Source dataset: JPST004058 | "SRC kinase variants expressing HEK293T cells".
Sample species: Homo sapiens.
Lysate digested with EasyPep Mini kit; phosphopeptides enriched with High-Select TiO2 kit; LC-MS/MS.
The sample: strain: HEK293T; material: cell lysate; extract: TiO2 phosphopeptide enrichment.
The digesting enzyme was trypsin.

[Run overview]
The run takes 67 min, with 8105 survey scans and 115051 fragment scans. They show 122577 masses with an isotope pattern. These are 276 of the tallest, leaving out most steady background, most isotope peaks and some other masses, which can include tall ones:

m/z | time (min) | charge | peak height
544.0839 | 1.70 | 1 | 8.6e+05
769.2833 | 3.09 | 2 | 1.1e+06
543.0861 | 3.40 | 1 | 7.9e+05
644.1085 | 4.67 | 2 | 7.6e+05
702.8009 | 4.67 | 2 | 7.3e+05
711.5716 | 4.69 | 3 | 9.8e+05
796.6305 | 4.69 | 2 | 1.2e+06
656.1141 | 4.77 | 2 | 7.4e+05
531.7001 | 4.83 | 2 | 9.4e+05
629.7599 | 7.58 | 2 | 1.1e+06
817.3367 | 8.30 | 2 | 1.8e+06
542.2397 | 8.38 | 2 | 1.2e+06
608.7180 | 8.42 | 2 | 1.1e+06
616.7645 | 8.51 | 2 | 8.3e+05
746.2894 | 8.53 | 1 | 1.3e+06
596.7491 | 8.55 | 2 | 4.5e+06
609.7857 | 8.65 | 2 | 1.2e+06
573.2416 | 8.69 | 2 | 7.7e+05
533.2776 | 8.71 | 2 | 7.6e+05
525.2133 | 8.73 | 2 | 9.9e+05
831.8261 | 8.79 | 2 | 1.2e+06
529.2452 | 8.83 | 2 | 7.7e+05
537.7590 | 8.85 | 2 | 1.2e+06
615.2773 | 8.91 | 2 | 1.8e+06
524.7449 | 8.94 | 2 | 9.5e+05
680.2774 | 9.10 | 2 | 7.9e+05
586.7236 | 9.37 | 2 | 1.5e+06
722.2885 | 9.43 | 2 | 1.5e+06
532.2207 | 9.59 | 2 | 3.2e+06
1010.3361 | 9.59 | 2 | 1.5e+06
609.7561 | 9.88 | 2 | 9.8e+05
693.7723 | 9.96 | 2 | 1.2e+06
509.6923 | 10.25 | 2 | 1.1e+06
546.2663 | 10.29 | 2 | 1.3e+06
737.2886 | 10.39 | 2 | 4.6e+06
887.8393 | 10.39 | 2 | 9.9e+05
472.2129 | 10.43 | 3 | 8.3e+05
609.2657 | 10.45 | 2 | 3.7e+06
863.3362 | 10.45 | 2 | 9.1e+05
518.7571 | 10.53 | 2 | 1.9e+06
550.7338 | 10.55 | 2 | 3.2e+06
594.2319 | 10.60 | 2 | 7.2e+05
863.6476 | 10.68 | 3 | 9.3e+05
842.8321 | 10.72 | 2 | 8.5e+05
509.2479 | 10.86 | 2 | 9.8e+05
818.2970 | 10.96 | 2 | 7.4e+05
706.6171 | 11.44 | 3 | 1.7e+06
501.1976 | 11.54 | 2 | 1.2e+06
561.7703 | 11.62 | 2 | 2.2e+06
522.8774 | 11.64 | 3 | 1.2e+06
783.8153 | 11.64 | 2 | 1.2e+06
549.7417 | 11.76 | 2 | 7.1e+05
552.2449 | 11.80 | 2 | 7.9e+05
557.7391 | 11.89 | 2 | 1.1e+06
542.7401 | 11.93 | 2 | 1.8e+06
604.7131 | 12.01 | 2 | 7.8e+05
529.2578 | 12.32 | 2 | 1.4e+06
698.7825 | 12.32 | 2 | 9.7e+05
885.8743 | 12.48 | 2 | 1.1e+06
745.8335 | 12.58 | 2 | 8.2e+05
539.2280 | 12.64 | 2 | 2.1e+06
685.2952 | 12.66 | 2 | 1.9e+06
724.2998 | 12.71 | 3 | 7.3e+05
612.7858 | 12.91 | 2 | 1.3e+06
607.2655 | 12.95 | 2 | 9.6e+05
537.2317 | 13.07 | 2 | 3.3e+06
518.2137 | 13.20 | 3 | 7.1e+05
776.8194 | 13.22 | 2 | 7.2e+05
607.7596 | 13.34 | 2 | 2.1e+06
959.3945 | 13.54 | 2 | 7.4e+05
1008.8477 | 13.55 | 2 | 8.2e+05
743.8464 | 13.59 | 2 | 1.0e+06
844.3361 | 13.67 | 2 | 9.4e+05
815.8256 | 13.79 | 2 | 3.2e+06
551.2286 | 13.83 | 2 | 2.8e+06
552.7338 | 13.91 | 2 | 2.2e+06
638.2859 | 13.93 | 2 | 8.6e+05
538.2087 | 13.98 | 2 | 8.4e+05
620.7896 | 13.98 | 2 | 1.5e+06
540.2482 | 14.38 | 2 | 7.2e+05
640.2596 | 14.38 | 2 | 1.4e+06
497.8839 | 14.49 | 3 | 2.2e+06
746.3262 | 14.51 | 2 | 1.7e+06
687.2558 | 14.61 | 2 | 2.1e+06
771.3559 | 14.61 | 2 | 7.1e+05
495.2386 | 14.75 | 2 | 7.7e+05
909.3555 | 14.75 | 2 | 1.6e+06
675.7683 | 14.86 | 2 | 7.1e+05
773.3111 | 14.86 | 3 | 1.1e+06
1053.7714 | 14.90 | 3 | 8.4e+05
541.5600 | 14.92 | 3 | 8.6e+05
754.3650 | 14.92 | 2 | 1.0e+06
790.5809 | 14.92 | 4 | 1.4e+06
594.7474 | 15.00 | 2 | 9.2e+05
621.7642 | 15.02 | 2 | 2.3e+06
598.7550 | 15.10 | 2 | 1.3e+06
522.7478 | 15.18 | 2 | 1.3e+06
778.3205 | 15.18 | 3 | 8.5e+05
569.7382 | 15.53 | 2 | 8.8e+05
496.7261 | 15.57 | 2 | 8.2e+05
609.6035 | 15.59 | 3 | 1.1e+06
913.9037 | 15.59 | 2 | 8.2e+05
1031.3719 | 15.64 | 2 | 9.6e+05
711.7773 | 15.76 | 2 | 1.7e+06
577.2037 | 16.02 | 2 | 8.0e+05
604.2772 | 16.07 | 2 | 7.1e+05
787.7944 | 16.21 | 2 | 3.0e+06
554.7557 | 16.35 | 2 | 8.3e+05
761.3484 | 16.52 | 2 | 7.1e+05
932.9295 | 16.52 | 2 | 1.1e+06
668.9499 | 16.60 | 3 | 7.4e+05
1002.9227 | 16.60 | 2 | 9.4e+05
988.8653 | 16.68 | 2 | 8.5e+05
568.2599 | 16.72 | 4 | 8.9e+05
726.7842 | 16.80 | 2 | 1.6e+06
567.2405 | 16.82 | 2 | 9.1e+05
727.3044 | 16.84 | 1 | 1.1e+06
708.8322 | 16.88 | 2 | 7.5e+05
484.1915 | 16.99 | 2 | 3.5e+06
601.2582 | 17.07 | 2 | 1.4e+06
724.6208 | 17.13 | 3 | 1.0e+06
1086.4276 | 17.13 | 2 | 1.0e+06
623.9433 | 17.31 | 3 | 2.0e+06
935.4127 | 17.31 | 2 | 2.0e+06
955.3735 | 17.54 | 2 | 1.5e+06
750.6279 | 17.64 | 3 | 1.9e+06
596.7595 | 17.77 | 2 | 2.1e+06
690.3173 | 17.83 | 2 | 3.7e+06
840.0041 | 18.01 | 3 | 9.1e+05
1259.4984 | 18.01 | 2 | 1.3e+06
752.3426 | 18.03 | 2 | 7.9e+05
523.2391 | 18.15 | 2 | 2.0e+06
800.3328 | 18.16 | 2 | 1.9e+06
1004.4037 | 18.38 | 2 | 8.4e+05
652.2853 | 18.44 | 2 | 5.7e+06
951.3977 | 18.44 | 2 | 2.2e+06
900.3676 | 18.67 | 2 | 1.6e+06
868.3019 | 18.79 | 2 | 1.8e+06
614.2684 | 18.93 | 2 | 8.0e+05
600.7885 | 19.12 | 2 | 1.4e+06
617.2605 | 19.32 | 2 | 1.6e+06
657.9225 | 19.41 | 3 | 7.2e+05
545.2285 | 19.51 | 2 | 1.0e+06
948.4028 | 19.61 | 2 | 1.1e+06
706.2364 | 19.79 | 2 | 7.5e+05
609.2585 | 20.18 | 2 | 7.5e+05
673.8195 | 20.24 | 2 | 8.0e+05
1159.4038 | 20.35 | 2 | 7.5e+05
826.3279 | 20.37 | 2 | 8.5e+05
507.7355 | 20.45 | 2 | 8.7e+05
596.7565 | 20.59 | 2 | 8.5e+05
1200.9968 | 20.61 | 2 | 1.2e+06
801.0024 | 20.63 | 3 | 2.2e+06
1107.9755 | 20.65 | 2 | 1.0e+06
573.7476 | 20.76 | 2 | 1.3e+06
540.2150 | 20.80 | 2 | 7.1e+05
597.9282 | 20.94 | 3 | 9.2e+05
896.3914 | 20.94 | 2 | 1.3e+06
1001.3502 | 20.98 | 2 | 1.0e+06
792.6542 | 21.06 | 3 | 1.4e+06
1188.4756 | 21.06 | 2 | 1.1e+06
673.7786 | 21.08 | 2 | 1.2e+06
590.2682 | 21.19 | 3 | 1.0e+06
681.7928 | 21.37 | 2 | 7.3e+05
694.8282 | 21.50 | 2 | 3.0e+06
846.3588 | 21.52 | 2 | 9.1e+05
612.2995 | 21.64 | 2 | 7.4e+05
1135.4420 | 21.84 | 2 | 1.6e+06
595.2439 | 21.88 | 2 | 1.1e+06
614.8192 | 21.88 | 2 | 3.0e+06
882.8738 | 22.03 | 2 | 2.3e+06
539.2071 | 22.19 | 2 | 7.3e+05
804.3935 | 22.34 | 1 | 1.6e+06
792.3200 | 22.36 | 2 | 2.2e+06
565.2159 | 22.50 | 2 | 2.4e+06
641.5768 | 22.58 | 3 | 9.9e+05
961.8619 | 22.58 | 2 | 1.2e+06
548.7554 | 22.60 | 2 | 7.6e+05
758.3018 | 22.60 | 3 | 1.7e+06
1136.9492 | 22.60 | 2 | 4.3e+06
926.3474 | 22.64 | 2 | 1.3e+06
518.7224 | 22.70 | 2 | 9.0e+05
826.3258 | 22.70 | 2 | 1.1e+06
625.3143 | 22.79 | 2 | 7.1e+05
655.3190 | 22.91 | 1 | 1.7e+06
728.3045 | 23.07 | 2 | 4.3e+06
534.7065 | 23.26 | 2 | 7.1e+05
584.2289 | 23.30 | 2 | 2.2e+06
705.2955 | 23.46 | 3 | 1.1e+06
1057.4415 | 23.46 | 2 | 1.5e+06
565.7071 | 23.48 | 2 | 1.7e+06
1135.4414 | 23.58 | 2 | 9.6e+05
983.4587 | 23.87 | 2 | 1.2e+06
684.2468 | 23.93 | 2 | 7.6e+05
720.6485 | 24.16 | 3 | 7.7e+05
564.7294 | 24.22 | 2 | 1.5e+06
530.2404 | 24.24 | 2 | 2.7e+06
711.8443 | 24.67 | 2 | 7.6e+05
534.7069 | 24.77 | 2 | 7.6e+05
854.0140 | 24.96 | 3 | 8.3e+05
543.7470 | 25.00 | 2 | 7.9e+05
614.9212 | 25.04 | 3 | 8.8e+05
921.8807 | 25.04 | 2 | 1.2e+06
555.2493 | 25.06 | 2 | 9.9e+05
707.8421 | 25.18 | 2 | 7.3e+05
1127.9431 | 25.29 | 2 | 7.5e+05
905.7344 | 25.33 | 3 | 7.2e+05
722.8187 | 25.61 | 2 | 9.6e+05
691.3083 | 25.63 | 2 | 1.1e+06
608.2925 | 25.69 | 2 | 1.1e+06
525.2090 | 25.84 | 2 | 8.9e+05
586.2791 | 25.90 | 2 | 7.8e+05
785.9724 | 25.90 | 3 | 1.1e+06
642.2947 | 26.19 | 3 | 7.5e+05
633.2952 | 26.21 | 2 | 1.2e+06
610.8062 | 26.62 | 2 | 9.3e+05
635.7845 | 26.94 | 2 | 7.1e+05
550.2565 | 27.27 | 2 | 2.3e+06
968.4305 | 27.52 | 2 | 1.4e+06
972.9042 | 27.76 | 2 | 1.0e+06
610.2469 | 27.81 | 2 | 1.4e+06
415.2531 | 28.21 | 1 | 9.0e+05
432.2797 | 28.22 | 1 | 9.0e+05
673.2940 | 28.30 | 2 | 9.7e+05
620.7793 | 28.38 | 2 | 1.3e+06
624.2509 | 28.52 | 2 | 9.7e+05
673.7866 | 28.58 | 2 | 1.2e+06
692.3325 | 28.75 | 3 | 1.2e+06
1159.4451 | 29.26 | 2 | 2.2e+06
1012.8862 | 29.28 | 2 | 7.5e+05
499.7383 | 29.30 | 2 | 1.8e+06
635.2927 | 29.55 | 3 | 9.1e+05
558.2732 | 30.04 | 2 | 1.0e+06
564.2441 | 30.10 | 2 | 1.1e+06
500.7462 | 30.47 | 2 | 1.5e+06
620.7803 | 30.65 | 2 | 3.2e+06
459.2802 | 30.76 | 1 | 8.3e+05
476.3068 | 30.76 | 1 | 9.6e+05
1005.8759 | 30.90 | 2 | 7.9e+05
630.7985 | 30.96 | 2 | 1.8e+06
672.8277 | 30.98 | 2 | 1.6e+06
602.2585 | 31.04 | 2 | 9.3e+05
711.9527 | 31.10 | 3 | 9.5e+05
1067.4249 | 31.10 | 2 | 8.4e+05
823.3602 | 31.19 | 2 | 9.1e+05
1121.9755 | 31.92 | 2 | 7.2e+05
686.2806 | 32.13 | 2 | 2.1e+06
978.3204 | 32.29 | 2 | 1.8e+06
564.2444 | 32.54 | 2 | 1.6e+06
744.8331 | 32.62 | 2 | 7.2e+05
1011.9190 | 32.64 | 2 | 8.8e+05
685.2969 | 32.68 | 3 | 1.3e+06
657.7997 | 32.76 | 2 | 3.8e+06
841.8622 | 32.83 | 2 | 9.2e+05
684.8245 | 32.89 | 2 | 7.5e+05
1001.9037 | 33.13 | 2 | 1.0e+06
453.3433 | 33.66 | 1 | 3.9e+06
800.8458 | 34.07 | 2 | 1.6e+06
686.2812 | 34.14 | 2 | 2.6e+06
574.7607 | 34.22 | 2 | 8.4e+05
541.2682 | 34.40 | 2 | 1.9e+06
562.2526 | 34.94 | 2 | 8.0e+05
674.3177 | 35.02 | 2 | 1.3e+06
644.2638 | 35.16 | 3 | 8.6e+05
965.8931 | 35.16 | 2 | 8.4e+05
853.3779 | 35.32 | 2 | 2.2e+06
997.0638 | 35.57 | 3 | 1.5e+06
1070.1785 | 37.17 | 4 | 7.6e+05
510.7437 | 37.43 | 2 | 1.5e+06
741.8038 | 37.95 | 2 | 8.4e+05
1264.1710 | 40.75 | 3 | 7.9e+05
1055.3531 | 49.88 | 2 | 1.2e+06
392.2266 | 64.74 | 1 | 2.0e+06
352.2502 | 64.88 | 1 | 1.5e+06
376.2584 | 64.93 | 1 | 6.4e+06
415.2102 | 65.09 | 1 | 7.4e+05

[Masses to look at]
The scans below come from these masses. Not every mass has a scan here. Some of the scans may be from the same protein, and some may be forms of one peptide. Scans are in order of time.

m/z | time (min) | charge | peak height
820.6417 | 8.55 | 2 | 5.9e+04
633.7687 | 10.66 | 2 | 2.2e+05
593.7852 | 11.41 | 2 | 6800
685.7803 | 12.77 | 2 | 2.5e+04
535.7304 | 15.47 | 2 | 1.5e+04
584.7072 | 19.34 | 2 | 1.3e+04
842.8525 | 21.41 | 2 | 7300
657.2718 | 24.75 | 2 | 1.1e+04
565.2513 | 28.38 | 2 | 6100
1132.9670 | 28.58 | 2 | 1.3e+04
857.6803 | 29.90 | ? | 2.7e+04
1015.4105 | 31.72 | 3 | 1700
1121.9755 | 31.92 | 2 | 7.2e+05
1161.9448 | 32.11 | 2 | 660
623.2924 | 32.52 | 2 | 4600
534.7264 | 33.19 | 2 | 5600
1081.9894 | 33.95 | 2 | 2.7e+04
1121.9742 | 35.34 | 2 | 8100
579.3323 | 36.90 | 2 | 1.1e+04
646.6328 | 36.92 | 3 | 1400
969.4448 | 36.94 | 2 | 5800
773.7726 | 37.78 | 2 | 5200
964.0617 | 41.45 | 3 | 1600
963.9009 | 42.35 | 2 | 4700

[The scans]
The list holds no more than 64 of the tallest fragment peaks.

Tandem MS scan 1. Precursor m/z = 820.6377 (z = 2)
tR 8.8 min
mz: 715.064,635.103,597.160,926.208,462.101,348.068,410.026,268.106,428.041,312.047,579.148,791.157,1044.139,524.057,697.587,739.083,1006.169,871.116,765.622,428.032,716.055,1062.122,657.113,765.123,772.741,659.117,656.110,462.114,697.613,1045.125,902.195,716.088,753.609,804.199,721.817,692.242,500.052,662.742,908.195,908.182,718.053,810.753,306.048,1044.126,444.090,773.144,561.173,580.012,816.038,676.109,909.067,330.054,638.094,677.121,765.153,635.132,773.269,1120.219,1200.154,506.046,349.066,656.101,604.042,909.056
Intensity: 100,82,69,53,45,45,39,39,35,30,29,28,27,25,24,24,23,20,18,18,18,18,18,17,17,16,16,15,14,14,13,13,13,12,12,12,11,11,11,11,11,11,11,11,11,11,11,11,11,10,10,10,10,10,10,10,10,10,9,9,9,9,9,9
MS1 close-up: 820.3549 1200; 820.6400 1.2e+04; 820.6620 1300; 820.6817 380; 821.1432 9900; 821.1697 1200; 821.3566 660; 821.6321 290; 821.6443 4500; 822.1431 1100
Suggested sequence: no reliable match

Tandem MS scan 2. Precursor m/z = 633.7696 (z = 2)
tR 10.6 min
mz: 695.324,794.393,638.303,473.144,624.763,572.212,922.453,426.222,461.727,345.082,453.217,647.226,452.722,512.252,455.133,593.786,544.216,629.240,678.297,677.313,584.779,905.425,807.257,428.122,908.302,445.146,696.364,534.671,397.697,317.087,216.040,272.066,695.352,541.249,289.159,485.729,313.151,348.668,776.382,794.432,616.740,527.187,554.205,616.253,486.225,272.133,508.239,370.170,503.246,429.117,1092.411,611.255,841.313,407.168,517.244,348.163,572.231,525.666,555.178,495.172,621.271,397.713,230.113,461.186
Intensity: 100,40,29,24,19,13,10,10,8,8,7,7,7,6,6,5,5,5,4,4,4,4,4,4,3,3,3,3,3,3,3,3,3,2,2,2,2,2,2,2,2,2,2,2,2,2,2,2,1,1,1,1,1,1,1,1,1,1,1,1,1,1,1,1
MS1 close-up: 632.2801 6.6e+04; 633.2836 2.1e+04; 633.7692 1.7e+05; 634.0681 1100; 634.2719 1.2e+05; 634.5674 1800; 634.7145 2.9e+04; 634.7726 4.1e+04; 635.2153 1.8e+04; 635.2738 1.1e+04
Suggested sequence: Y(ph)TQVGPDHNR (confident)
Peak annotations:
| m/z | ion |
|---|---|
| 216.040 | a1 |
| 230.113 | int. TQ |
| 272.133 | y2-NH3 |
| 289.159 | y2 |
| 317.087 | a2 |
| 345.082 | b2 |
| 348.163 | y6^2 |
| 397.697 | y7^2 |
| 407.168 | int. GPDH |
| 426.222 | y3 |
| 445.146 | a3 |
| 452.722 | y8-H2O^2 |
| 453.217 | y8-NH3^2 |
| 455.133 | b3-H2O |
| 461.727 | y8^2 |
| 473.144 | b3 |
| 503.246 | y9-H2O^2 |
| 512.252 | y9^2 |
| 541.249 | y4 |
| 544.216 | a4 |
| 554.205 | b4-H2O |
| 555.178 | b4-NH3 |
| 572.212 | b4 |
| 584.779 | parent-H3PO4^2 |
| 621.271 | y5-NH3 |
| 624.763 | parent-H2O^2 |
| 629.240 | b5 |
| 638.303 | y5 |
| 677.313 | y6-H2O |
| 678.297 | y6-NH3 |
| 695.324 | y6 |
| 776.382 | y7-H2O |
| 794.393 | y7 |
| 841.313 | b7 |
| 905.425 | y8-NH3 |
| 922.453 | y8 |
| 1092.411 | b9 |

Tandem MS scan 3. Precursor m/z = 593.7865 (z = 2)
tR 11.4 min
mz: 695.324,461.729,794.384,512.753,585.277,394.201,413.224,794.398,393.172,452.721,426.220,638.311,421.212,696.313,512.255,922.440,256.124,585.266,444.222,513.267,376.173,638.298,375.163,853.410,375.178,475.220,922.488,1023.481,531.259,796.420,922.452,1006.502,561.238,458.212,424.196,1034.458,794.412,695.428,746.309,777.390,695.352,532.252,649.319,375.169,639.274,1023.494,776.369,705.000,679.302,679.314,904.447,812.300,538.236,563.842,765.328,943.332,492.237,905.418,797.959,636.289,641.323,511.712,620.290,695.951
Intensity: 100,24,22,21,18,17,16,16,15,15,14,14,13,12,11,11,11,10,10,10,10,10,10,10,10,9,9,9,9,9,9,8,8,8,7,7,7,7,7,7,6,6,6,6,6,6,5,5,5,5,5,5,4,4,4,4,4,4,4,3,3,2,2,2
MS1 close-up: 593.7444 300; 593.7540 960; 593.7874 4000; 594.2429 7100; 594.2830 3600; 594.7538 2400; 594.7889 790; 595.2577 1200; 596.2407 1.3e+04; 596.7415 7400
Against scan 2, this peptide measures about 79.97 Da lighter. Recurring here: scan 2's y3, y5, y6, y7, y8, y8^2 and y9^2. Moved by the same mass: scan 2's b3 to 393.172, b4 to 492.237.
Suggested sequence: YTQVGPDHNR (confident)
Peak annotations:
| m/z | ion |
|---|---|
| 375.169 | b3-H2O |
| 393.172 | b3 |
| 426.220 | y3 |
| 452.721 | y8-H2O^2 |
| 461.729 | y8^2 |
| 475.220 | b4-NH3 |
| 492.237 | b4 |
| 512.255 | y9^2 |
| 531.259 | b5-H2O |
| 585.266 | parent-NH3^2 |
| 620.290 | y5-H2O |
| 638.298 | y5 |
| 695.324 | y6 |
| 776.369 | y7-H2O |
| 794.384 | y7 |
| 904.447 | y8-H2O |
| 905.418 | y8-NH3 |
| 922.452 | y8 |
| 1023.494 | y9 |

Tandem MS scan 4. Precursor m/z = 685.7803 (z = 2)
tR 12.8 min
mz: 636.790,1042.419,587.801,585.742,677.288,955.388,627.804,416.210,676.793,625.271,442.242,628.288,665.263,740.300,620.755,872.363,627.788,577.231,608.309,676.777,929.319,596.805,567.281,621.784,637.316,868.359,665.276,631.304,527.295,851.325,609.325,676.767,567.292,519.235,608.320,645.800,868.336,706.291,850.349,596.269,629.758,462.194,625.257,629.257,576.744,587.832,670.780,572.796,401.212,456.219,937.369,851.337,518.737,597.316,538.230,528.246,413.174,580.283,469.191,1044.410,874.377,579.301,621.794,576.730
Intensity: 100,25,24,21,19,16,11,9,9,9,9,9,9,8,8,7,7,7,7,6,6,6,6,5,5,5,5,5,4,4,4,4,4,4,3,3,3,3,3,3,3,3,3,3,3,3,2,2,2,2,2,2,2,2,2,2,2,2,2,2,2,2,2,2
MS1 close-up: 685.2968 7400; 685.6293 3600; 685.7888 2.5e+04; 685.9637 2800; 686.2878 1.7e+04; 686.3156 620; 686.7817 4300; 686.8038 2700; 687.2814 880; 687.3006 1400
Suggested sequence: not identified

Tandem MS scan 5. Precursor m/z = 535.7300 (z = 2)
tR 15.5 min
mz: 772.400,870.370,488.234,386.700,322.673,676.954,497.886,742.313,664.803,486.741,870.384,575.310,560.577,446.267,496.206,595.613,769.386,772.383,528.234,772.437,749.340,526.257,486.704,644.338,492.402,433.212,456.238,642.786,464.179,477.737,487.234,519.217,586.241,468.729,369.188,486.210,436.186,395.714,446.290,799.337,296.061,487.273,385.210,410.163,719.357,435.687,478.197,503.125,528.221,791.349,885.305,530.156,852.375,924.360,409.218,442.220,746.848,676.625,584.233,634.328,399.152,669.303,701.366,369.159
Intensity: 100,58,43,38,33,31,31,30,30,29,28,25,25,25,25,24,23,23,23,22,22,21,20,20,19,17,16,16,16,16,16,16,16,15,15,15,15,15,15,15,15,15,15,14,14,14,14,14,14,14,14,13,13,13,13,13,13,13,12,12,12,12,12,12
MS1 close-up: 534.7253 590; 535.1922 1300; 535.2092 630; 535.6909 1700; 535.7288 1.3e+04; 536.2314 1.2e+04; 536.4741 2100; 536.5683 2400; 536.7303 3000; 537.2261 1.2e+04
Suggested sequence: AEAGS(ph)ETLGR (confident)
Peak annotations:
| m/z | ion |
|---|---|
| 296.061 | int. AGS(ph) |
| 322.673 | y6-H3PO4^2 |
| 386.700 | y8-H3PO4^2 |
| 435.687 | y8^2 |
| 436.186 | y8^2+i |
| 446.267 | y4 |
| 486.741 | parent-H3PO4^2 |
| 575.310 | y5 |
| 644.338 | y6-H3PO4 |
| 701.366 | y7-H3PO4 |
| 742.313 | y6 |
| 772.400 | y8-H3PO4 |
| 799.337 | y7 |
| 852.375 | y8-H2O |
| 870.370 | y8 |

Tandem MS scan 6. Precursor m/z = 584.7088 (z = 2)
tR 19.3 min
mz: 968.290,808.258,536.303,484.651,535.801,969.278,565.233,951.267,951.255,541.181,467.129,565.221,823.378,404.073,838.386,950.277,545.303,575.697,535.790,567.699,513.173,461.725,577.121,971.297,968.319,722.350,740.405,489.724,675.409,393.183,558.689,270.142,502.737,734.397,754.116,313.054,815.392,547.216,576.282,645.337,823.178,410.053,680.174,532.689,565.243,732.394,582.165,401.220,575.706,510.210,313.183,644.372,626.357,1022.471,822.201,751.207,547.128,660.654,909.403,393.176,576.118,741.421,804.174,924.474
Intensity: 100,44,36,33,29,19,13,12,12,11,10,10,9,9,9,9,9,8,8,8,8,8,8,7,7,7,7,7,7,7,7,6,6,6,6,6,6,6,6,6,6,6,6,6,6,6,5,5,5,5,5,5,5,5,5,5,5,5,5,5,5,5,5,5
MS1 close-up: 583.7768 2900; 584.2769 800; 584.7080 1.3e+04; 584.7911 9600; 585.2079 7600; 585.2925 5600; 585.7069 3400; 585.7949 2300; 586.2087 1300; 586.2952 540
Suggested sequence: SLC(cam)Y(ph)GDMDK (confident)
Peak annotations:
| m/z | ion |
|---|---|
| 393.183 | y3 |
| 484.651 | y7^2 |
| 541.181 | y8^2 |
| 547.128 | int. Y(ph)GDM |
| 547.216 | y5-H2O |
| 565.233 | y5 |
| 575.697 | parent-H2O^2 |
| 576.118 | int. C(cam)Y(ph)GD |
| 808.258 | y6 |
| 950.277 | y7-H2O |
| 951.267 | y7-NH3 |
| 968.290 | y7 |

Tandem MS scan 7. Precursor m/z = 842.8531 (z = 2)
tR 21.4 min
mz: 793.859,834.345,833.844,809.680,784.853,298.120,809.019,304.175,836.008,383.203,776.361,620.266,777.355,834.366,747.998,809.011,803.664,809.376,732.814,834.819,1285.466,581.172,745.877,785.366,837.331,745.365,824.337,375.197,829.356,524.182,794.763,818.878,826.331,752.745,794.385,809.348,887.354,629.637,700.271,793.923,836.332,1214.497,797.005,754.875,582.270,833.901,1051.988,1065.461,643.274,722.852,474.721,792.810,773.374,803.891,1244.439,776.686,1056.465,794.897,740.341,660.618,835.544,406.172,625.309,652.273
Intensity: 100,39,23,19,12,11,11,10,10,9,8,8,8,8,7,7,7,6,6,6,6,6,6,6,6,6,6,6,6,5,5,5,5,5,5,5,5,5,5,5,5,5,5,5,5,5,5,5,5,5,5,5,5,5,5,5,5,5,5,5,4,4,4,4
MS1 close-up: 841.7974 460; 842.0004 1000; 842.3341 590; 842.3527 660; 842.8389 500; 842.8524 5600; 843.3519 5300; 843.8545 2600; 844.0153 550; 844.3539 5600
Suggested sequence: RFS(ph)GTAVY(ph)ENPQR (likely); or RFSGT(ph)AVY(ph)ENPQR (unlikely)
Peak annotations (first sequence):
| m/z | ion |
|---|---|
| 304.175 | b2 |
| 383.203 | y3-NH3 |
| 625.309 | y5-H2O |
| 700.271 | b6 |
| 793.859 | parent-H3PO4^2 |
| 833.844 | parent-H2O^2 |
| 834.345 | parent-NH3^2 |
| 1056.465 | y8 |
| 1214.497 | y10 |
| 1285.466 | b10 |

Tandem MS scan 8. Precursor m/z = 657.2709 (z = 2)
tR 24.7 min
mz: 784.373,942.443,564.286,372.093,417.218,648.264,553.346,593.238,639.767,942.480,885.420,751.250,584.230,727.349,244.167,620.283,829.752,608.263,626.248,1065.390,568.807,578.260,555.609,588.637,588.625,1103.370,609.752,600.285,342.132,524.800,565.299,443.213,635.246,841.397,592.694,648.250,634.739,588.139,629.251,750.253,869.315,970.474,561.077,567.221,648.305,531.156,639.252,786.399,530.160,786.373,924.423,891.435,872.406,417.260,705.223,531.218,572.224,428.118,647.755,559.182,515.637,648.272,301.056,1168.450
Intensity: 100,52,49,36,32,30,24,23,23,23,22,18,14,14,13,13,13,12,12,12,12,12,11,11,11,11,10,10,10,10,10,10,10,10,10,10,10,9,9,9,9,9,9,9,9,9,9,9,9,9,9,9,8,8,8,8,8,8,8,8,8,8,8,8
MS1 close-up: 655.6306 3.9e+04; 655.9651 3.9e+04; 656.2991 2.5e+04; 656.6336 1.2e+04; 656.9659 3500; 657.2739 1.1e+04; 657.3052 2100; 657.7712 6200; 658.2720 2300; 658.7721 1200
Suggested sequence: GAY(ph)GTGYFGQGR (confident)
Peak annotations:
| m/z | ion |
|---|---|
| 301.056 | int. Y(ph)G |
| 372.093 | b3 |
| 417.218 | y4 |
| 443.213 | y8^2 |
| 530.160 | b5 |
| 564.286 | y5 |
| 584.230 | y10-H2O^2 |
| 593.238 | y10^2 |
| 648.264 | parent-H2O^2 |
| 727.349 | y6 |
| 750.253 | b7 |
| 784.373 | y7 |
| 885.420 | y8 |
| 924.423 | y9-H2O |
| 942.443 | y9 |
| 1168.450 | y10-NH3 |

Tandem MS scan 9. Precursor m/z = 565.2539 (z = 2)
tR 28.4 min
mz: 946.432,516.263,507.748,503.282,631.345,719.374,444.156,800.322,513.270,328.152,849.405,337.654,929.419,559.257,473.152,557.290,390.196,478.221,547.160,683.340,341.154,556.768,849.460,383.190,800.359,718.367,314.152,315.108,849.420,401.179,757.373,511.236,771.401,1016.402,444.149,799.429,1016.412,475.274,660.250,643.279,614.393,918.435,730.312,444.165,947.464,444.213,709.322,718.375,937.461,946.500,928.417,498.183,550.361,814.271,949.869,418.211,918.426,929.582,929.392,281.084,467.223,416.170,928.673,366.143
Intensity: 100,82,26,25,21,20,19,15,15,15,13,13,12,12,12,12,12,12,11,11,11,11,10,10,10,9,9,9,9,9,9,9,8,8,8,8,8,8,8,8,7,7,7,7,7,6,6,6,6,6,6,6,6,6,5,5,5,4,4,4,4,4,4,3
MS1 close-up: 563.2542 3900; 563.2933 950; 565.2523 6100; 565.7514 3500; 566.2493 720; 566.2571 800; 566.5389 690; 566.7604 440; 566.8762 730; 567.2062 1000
Suggested sequence: LS(ph)MSQLNEK (confident)
Peak annotations:
| m/z | ion |
|---|---|
| 281.084 | b2 |
| 314.152 | b3-H3PO4 |
| 390.196 | y3 |
| 401.179 | b4-H3PO4 |
| 503.282 | y4 |
| 516.263 | parent-H3PO4^2 |
| 631.345 | y5 |
| 718.375 | y6 |
| 849.420 | y7 |
| 918.435 | y8-H3PO4 |
| 1016.412 | y8 |

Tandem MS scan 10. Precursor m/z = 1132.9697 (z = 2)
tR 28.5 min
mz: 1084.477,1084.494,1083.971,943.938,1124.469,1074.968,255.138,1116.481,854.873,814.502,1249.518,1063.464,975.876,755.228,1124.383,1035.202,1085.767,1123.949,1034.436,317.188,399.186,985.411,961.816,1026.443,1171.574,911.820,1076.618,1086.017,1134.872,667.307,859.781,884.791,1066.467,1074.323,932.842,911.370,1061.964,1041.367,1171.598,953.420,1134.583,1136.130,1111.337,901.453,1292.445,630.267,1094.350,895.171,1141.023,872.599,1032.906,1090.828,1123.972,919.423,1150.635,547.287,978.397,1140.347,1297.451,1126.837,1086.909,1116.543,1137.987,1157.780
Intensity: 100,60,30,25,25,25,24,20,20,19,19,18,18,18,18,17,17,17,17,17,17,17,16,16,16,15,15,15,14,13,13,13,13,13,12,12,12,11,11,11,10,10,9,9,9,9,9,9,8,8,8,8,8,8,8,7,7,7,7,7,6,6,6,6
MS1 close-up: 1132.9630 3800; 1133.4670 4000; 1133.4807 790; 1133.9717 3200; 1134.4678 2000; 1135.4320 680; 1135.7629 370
Suggested sequence: S(ph)LGGESSGGTT(ph)PVGSFHTEAAR (unlikely); or SLGGESS(ph)GGTT(ph)PVGSFHTEAAR (unlikely); or SLGGES(ph)SGGTT(ph)PVGSFHTEAAR (unlikely); or SLGGES(ph)S(ph)GGTTPVGSFHTEAAR (unlikely)
Peak annotations (first sequence):
| m/z | ion |
|---|---|
| 317.188 | y3 |
| 547.287 | y5 |
| 667.307 | y6-NH3 |
| 943.938 | y20-H3PO4^2 |
| 1083.971 | parent-H3PO4^2 |
| 1094.350 | b11 |
| 1123.949 | parent-H2O^2 |
| 1124.469 | parent-NH3^2 |
| 1171.574 | y11 |
| 1249.518 | b14-H3PO4 |

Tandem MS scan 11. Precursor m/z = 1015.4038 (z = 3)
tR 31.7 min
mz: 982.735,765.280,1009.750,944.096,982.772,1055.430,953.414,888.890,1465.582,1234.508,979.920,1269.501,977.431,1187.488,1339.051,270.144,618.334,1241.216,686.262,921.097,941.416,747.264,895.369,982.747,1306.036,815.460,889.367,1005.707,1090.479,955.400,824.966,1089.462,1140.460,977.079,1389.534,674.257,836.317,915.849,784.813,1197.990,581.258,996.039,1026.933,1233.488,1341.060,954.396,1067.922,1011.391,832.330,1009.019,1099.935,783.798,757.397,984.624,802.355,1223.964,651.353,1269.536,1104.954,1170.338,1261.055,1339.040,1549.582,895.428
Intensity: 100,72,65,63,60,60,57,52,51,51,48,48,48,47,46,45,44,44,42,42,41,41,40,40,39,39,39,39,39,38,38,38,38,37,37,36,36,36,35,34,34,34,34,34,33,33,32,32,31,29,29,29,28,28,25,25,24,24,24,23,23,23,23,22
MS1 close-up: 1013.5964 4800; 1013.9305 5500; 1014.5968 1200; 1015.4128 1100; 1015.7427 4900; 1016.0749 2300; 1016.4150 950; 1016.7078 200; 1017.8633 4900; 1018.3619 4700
Suggested sequence: NSHELGPC(cam)PEDGSDAPLEDSTADAAAS(ph)PGP (probable)
Peak annotations:
| m/z | ion |
|---|---|
| 270.144 | y3 |
| 581.258 | b5 |
| 747.264 | y8-H2O |
| 765.280 | y8 |
| 783.798 | b15^2 |
| 832.330 | b16^2 |
| 836.317 | y9 |
| 888.890 | b17^2 |
| 895.369 | b8 |
| 953.414 | b18^2 |
| 982.747 | parent-H3PO4^3 |
| 1009.750 | parent-NH3^3 |
| 1104.954 | b21^2 |
| 1140.460 | b22^2 |
| 1197.990 | b23^2 |
| 1233.488 | b24^2 |
| 1339.051 | b27-H3PO4^2 |
| 1465.582 | y29^2 |
| 1549.582 | b15-NH3 |

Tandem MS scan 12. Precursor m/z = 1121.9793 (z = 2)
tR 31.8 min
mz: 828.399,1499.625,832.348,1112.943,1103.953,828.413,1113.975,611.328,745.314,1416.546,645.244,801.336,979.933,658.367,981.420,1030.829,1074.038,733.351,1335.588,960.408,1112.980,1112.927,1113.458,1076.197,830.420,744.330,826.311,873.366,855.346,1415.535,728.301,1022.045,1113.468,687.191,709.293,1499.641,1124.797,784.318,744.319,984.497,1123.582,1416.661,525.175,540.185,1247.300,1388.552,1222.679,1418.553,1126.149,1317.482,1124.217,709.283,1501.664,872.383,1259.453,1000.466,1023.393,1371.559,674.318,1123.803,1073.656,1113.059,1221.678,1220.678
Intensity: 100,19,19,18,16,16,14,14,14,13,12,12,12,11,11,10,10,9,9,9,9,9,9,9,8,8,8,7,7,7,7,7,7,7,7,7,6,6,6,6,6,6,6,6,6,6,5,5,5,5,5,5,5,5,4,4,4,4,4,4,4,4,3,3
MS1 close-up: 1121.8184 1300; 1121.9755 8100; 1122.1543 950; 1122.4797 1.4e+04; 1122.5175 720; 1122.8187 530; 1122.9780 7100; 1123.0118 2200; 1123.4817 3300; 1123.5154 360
Suggested sequence: AENNSEVGASGY(ph)GVPGPTWDR (probable)
Peak annotations:
| m/z | ion |
|---|---|
| 645.244 | b6 |
| 674.318 | y5 |
| 744.319 | b7 |
| 784.318 | b8-NH3 |
| 801.336 | b8 |
| 828.399 | y7 |
| 855.346 | b9-NH3 |
| 872.383 | b9 |
| 984.497 | y9 |
| 1112.980 | parent-H2O^2 |
| 1113.458 | parent-NH3^2 |
| 1259.453 | b12 |
| 1371.559 | y12 |
| 1415.535 | b14 |
| 1499.625 | y14 |

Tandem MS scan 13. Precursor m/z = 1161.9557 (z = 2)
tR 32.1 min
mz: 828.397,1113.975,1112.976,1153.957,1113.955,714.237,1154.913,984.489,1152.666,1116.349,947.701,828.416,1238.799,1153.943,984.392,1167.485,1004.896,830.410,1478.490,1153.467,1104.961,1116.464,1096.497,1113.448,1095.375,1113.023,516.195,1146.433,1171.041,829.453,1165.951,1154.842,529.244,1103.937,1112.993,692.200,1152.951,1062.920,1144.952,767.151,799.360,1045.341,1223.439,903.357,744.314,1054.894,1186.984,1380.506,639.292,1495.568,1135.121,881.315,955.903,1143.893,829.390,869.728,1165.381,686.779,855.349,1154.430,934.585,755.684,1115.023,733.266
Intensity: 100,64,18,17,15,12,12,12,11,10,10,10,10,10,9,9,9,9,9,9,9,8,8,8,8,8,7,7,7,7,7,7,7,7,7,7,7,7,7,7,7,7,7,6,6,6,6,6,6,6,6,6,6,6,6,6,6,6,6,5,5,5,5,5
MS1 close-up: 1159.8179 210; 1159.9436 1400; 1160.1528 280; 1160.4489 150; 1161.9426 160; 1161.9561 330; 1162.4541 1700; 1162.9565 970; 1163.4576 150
Compared with scan 12, this peptide measures about 79.95 Da heavier. The peaks in common include that scan's b7, y7 and y9.
Suggested sequence: AENNSEVGAS(ph)GY(ph)GVPGPTWDR (probable)
Peak annotations:
| m/z | ion |
|---|---|
| 744.314 | b7 |
| 828.397 | y7 |
| 855.349 | b9-NH3 |
| 955.903 | y18-H3PO4^2 |
| 984.489 | y9 |
| 1004.896 | y18^2 |
| 1112.976 | parent-H3PO4^2 |
| 1152.951 | parent-H2O^2 |
| 1478.490 | b14-NH3 |

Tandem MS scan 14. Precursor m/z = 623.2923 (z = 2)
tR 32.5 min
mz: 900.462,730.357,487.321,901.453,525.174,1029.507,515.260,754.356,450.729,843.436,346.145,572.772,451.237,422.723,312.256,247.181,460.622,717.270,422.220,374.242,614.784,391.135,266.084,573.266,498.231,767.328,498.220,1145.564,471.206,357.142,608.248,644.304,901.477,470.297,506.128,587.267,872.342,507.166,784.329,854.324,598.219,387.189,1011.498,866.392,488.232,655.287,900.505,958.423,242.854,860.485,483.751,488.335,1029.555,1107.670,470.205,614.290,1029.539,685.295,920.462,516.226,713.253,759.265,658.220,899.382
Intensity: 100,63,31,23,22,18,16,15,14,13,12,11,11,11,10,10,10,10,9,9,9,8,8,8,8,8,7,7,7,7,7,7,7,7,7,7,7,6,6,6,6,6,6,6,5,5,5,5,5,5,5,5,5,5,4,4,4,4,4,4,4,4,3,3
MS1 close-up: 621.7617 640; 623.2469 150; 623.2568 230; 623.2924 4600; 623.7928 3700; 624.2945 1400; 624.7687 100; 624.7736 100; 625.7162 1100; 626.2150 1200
Suggested sequence: TDEGIY(ph)LQVK (confident)
Peak annotations:
| m/z | ion |
|---|---|
| 374.242 | y3 |
| 422.220 | y6^2 |
| 450.729 | y7^2 |
| 470.205 | int. IY(ph)L |
| 470.297 | y4-NH3 |
| 487.321 | y4 |
| 498.220 | b5-H2O |
| 515.260 | y8^2 |
| 516.226 | b5 |
| 572.772 | y9^2 |
| 614.290 | parent-H2O^2 |
| 614.784 | parent-NH3^2 |
| 730.357 | y5 |
| 759.265 | b6 |
| 843.436 | y6 |
| 854.324 | b7-H2O |
| 872.342 | b7 |
| 900.462 | y7 |
| 1011.498 | y8-H2O |
| 1029.507 | y8 |

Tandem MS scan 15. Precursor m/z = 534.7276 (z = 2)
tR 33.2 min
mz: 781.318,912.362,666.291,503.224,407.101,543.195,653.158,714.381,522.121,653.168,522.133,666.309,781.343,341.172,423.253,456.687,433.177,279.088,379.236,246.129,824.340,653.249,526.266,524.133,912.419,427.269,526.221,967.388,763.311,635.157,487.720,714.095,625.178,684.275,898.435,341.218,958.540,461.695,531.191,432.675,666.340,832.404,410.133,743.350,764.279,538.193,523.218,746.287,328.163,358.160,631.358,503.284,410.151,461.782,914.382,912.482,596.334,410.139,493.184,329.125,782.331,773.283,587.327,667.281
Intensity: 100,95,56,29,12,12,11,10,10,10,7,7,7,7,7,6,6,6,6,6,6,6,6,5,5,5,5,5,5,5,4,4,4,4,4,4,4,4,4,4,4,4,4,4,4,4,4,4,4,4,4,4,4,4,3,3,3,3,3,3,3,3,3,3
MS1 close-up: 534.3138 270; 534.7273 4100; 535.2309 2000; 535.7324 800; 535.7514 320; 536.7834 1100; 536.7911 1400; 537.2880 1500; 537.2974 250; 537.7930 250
Suggested sequence: GVMDYY(ph)LK (probable); or GVMDY(ph)YLK (unlikely)
Peak annotations (first sequence):
| m/z | ion |
|---|---|
| 407.101 | int. YY(ph) |
| 410.139 | int. MDY |
| 456.687 | y6^2 |
| 503.224 | y3 |
| 526.221 | parent-NH3^2 |
| 653.168 | int. MDYY(ph) |
| 666.291 | y4 |
| 763.311 | y5-H2O |
| 764.279 | y5-NH3 |
| 781.318 | y5 |
| 912.362 | y6 |

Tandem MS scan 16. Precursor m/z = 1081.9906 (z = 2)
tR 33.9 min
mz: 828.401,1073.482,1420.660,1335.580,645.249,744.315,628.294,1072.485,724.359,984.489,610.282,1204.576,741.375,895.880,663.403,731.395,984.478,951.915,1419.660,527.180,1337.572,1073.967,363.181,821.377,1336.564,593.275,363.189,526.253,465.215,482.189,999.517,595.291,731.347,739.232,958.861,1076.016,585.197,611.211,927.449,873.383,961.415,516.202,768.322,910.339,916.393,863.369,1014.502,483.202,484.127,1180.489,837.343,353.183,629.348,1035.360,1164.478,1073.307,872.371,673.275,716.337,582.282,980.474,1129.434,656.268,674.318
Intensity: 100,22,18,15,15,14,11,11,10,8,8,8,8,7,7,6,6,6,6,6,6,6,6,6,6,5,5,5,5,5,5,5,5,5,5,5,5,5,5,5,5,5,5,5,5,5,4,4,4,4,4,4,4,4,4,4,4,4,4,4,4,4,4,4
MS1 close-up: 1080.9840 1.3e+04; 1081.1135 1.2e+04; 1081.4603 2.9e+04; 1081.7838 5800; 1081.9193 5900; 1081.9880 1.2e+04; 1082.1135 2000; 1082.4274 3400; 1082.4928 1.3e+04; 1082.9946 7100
Relative to scan 12, this peptide measures about 79.98 Da lighter. The peaks in common include scan 12's b6, b7, b9, y5, y7 and y9. Moved by the same mass: that scan's b14 to 1335.580, y14 to 1419.660.
Suggested sequence: AENNSEVGASGYGVPGPTWDR (probable)
Peak annotations:
| m/z | ion |
|---|---|
| 353.183 | int. PGPT |
| 516.202 | b5 |
| 645.249 | b6 |
| 674.318 | y5 |
| 731.347 | y6 |
| 744.315 | b7 |
| 828.401 | y7 |
| 872.371 | b9 |
| 984.489 | y9 |
| 1073.482 | parent-NH3^2 |
| 1204.576 | y11 |
| 1335.580 | b14 |
| 1419.660 | y14 |

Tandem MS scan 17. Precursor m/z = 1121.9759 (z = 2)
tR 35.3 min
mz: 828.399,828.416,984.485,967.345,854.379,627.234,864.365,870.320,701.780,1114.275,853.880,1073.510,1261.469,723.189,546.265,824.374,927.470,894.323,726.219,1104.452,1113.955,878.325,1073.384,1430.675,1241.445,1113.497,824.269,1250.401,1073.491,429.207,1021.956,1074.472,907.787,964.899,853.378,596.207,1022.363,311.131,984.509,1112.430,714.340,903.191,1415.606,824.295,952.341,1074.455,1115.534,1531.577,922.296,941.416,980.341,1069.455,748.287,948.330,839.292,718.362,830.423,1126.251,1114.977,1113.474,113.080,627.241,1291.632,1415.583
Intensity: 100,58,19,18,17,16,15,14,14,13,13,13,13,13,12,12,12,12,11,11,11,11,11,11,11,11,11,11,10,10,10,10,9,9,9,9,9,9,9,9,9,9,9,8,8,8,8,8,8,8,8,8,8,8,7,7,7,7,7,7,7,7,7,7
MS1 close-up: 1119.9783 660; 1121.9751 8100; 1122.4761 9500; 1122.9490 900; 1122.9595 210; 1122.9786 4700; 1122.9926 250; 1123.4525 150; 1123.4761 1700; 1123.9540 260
Against scan 13, this peptide measures about 79.96 Da lighter. Shared peaks include scan 13's y7 and y9. Shifted by that mass, divided by the ion's charge: that scan's y18^2 to 964.899.
Suggested sequence: AENNS(ph)EVGASGYGVPGPTWDR (likely); or AENNSEVGAS(ph)GYGVPGPTWDR (unlikely); or AENNSEVGASGY(ph)GVPGPTWDR (unlikely)
Peak annotations (first sequence):
| m/z | ion |
|---|---|
| 627.234 | b6-H3PO4 |
| 824.295 | b7 |
| 828.399 | y7 |
| 854.379 | b9-H3PO4 |
| 927.470 | y8 |
| 952.341 | b9 |
| 964.899 | y18^2 |
| 984.485 | y9 |
| 1022.363 | b10-NH3 |
| 1113.474 | parent-NH3^2 |
| 1241.445 | b12-H2O |

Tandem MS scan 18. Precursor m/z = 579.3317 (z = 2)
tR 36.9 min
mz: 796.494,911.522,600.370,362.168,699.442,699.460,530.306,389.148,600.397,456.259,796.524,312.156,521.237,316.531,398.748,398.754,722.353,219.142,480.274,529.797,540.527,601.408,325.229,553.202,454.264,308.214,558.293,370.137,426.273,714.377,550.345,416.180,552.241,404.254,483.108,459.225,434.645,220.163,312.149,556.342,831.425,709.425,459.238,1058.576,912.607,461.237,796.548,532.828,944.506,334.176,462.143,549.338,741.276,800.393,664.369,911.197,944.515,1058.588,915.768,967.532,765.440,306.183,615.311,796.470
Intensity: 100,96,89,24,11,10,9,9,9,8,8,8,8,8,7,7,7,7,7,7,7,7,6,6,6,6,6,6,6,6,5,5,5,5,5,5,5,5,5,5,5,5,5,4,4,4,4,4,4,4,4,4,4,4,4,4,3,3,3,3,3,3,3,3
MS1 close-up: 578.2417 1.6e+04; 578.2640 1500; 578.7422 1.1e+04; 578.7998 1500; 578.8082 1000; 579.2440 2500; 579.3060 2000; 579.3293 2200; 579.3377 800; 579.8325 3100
Suggested sequence: VFDPVPVGVTK (confident)
Peak annotations:
| m/z | ion |
|---|---|
| 312.156 | int. DPV |
| 334.176 | a3 |
| 362.168 | b3 |
| 398.748 | y8^2 |
| 404.254 | y4 |
| 454.264 | int. PVGVT |
| 456.259 | y9^2 |
| 459.225 | b4 |
| 529.797 | y10^2 |
| 549.338 | int. PVPVGV |
| 558.293 | b5 |
| 600.370 | y6 |
| 699.442 | y7 |
| 796.494 | y8 |
| 911.522 | y9 |
| 1058.588 | y10 |

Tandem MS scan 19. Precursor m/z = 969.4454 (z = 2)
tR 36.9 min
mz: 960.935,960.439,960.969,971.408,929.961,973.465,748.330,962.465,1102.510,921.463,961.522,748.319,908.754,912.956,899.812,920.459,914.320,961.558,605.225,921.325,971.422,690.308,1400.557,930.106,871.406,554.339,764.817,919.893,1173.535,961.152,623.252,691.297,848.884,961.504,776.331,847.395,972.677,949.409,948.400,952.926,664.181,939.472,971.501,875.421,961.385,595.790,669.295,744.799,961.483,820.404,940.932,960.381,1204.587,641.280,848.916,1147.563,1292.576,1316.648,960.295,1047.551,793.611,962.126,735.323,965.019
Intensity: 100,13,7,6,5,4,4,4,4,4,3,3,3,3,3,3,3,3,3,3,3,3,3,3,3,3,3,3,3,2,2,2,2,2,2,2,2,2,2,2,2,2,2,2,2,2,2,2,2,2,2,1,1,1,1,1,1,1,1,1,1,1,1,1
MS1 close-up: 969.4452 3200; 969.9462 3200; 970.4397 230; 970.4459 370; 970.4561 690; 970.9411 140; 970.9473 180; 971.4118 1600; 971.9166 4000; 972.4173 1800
Suggested sequence: QLY(ph)HLGVVEAY(ph)SGLTK (possible); or QLY(ph)HLGVVEAYS(ph)GLTK (unlikely); or QLY(ph)HLGVVEAYSGLT(ph)K (unlikely)
Peak annotations (first sequence):
| m/z | ion |
|---|---|
| 595.790 | b10^2 |
| 735.323 | b5 |
| 748.330 | y6 |
| 848.884 | y14^2 |
| 920.459 | parent-H3PO4^2 |
| 948.400 | y8 |
| 949.409 | y8+i |
| 960.439 | parent-H2O^2 |
| 960.935 | parent-NH3^2 |
| 973.465 | b8-NH3 |
| 1102.510 | b9-NH3 |
| 1173.535 | b10-NH3 |
| 1316.648 | y12 |

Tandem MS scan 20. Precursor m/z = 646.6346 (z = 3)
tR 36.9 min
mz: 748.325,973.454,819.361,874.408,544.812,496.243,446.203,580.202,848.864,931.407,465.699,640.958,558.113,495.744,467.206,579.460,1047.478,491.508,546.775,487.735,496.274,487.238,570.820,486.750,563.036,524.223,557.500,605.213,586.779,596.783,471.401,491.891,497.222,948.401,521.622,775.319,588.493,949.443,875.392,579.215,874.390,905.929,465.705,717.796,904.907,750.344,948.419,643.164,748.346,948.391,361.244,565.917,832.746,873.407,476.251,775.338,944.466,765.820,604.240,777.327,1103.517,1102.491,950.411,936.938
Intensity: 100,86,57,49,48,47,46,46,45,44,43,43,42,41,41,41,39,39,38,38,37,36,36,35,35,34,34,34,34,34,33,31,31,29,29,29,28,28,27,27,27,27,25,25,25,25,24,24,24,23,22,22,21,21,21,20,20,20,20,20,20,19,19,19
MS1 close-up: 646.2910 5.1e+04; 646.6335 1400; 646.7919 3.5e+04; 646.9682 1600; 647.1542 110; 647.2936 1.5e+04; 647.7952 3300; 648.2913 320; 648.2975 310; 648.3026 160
Suggested sequence: QLY(ph)HLGVVEAY(ph)SGLTK (probable)
Peak annotations:
| m/z | ion |
|---|---|
| 361.244 | y3 |
| 446.203 | b7^2 |
| 465.705 | y8-H2O^2 |
| 487.238 | b8-NH3^2 |
| 487.735 | b8-NH3^2+i |
| 495.744 | b8^2 |
| 496.243 | b8^2+i |
| 586.779 | b10-H2O^2 |
| 605.213 | b4-NH3 |
| 640.958 | parent-NH3^3 |
| 748.325 | y6 |
| 775.319 | b6-NH3 |
| 819.361 | y7 |
| 848.864 | y14^2 |
| 873.407 | b7-H2O |
| 874.390 | b7-NH3 |
| 875.392 | b7-NH3+i |
| 948.401 | y8 |
| 973.454 | b8-NH3 |
| 1047.478 | y9 |
| 1102.491 | b9-NH3 |

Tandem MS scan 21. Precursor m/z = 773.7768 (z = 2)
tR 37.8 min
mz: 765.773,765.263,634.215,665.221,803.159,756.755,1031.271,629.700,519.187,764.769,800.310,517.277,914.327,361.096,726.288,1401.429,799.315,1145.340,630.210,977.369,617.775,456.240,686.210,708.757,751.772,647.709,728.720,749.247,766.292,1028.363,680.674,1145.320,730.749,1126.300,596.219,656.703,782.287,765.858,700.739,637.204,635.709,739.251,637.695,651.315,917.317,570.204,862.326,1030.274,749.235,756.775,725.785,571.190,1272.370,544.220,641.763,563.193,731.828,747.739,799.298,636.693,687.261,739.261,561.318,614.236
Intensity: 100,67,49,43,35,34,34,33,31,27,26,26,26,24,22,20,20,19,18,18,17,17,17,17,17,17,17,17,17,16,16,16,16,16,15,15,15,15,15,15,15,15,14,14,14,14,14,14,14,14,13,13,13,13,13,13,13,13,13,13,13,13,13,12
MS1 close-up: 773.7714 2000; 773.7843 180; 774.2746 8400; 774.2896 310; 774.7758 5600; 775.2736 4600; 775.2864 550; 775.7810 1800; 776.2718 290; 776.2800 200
Suggested sequence: NNMLQT(ph)MDY(ph)EK (likely)
Peak annotations:
| m/z | ion |
|---|---|
| 519.187 | y3 |
| 634.215 | y4 |
| 764.769 | parent-H2O^2 |
| 765.263 | y5 |
| 782.287 | b6 |
| 1028.363 | b8 |

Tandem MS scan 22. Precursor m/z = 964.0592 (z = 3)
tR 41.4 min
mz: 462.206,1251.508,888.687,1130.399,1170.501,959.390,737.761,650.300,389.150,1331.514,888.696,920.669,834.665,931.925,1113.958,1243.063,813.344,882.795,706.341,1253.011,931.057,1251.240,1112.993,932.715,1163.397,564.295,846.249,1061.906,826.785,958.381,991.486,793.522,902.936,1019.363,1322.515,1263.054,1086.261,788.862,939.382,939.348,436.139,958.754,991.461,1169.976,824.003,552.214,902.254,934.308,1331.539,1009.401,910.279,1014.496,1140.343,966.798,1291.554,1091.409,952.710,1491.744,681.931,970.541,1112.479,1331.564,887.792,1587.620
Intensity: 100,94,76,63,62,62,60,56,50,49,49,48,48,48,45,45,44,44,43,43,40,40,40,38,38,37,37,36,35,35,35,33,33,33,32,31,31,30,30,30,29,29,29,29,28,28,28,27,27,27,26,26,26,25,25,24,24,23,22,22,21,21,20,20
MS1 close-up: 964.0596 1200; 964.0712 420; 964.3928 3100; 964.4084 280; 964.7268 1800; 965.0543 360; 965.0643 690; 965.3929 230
Suggested sequence: VEC(cam)YDY(ph)DNDGSHDLIGTFQTTMTK (probable)
Peak annotations:
| m/z | ion |
|---|---|
| 389.150 | b3 |
| 552.214 | b4 |
| 564.295 | y10^2 |
| 910.279 | b6 |
| 958.381 | parent-NH3^3 |
| 1014.496 | y9 |
| 1091.409 | b18^2 |
| 1112.479 | y19^2 |
| 1169.976 | y20^2 |
| 1251.508 | y21^2 |
| 1322.515 | y22-H2O^2 |
| 1331.539 | y22^2 |

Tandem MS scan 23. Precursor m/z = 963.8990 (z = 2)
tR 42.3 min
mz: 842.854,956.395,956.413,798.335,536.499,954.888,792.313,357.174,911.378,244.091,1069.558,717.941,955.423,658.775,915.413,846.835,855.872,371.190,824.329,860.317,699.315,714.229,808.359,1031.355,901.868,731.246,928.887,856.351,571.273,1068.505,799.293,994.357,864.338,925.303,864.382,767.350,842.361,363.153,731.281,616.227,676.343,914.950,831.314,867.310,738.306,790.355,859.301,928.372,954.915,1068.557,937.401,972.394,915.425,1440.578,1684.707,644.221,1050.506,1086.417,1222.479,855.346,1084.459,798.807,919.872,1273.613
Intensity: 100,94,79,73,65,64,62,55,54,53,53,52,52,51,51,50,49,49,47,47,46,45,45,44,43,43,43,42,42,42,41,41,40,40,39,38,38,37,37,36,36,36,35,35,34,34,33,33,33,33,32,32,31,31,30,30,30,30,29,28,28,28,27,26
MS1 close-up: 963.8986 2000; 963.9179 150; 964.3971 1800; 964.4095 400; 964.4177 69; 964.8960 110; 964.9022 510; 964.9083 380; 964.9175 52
Suggested sequence: NELMY(ph)QLEQDHDLQA (confident)
Peak annotations:
| m/z | ion |
|---|---|
| 244.091 | b2 |
| 357.174 | b3 |
| 371.190 | int. QLE |
| 714.229 | b5-NH3 |
| 731.246 | b5 |
| 798.807 | b12^2 |
| 808.359 | y7-H2O |
| 831.314 | a6 |
| 842.361 | y13^2 |
| 846.835 | b13-NH3^2 |
| 855.346 | b13^2 |
| 859.301 | b6 |
| 937.401 | y8-H2O |
| 954.888 | parent-H2O^2 |
| 955.423 | y8 |
| 972.394 | b7 |
| 1050.506 | y9-H2O |
| 1068.505 | y9 |

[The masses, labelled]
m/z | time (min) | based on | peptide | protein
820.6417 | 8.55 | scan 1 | unlabelled | -
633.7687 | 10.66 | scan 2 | Y(ph)TQVGPDHNR | DHX9
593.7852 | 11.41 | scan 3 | YTQVGPDHNR | DHX9
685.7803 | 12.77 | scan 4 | unlabelled | -
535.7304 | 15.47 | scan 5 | AEAGS(ph)ETLGR | TASOR2
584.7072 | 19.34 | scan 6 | SLC(cam)Y(ph)GDMDK | CPNE3
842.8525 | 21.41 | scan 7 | RFS(ph)GTAVY(ph)ENPQR (site uncertain) | ZNF518A
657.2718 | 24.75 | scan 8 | GAY(ph)GTGYFGQGR | DHX9
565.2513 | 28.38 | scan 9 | LS(ph)MSQLNEK | DHX9
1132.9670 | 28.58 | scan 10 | S(ph)LGGESSGGTT(ph)PVGSFHTEAAR (only a guess) | ARHGEF11, if the peptide is right
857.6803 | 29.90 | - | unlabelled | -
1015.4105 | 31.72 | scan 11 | NSHELGPC(cam)PEDGSDAPLEDSTADAAAS(ph)PGP | ARHGEF11
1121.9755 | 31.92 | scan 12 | AENNSEVGASGY(ph)GVPGPTWDR | DHX9
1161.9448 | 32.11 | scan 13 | AENNSEVGAS(ph)GY(ph)GVPGPTWDR | DHX9
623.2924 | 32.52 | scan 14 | TDEGIY(ph)LQVK | TASOR2
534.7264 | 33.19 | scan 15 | GVMDYY(ph)LK (site uncertain) | ZBTB7A
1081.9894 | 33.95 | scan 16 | AENNSEVGASGYGVPGPTWDR | DHX9
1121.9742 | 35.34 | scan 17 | AENNS(ph)EVGASGYGVPGPTWDR (site uncertain) | DHX9
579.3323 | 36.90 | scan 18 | VFDPVPVGVTK | DHX9
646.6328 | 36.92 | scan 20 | QLY(ph)HLGVVEAY(ph)SGLTK | DHX9
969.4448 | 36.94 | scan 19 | QLY(ph)HLGVVEAY(ph)SGLTK (site uncertain) | DHX9
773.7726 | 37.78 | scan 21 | NNMLQT(ph)MDY(ph)EK (uncertain) | ZNF518A, if the peptide is right
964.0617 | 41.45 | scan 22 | VEC(cam)YDY(ph)DNDGSHDLIGTFQTTMTK | CPNE3
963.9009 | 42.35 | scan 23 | NELMY(ph)QLEQDHDLQA | DHX9

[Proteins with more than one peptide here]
- Scans 2, 3, 8, 9, 12, 13, 16, 17, 18, 19, 20 and 23: 7 peptides of ATP-dependent RNA helicase A (DHX9, Q08211). These scans cover residues 121-141, 200-209, 249-264, 366-380, 622-630, 698-708 and 1254-1265 of its 1270 residues.
- Scans 5 and 14: 2 peptides of Protein TASOR 2 (TASOR2, Q5VWN6). These scans cover residues 1625-1634 and 1803-1812 of its 2430 residues.
- Scans 6 and 22: 2 peptides of Copine-3 (CPNE3, O75131). These scans cover residues 200-208 and 212-235 of its 537 residues.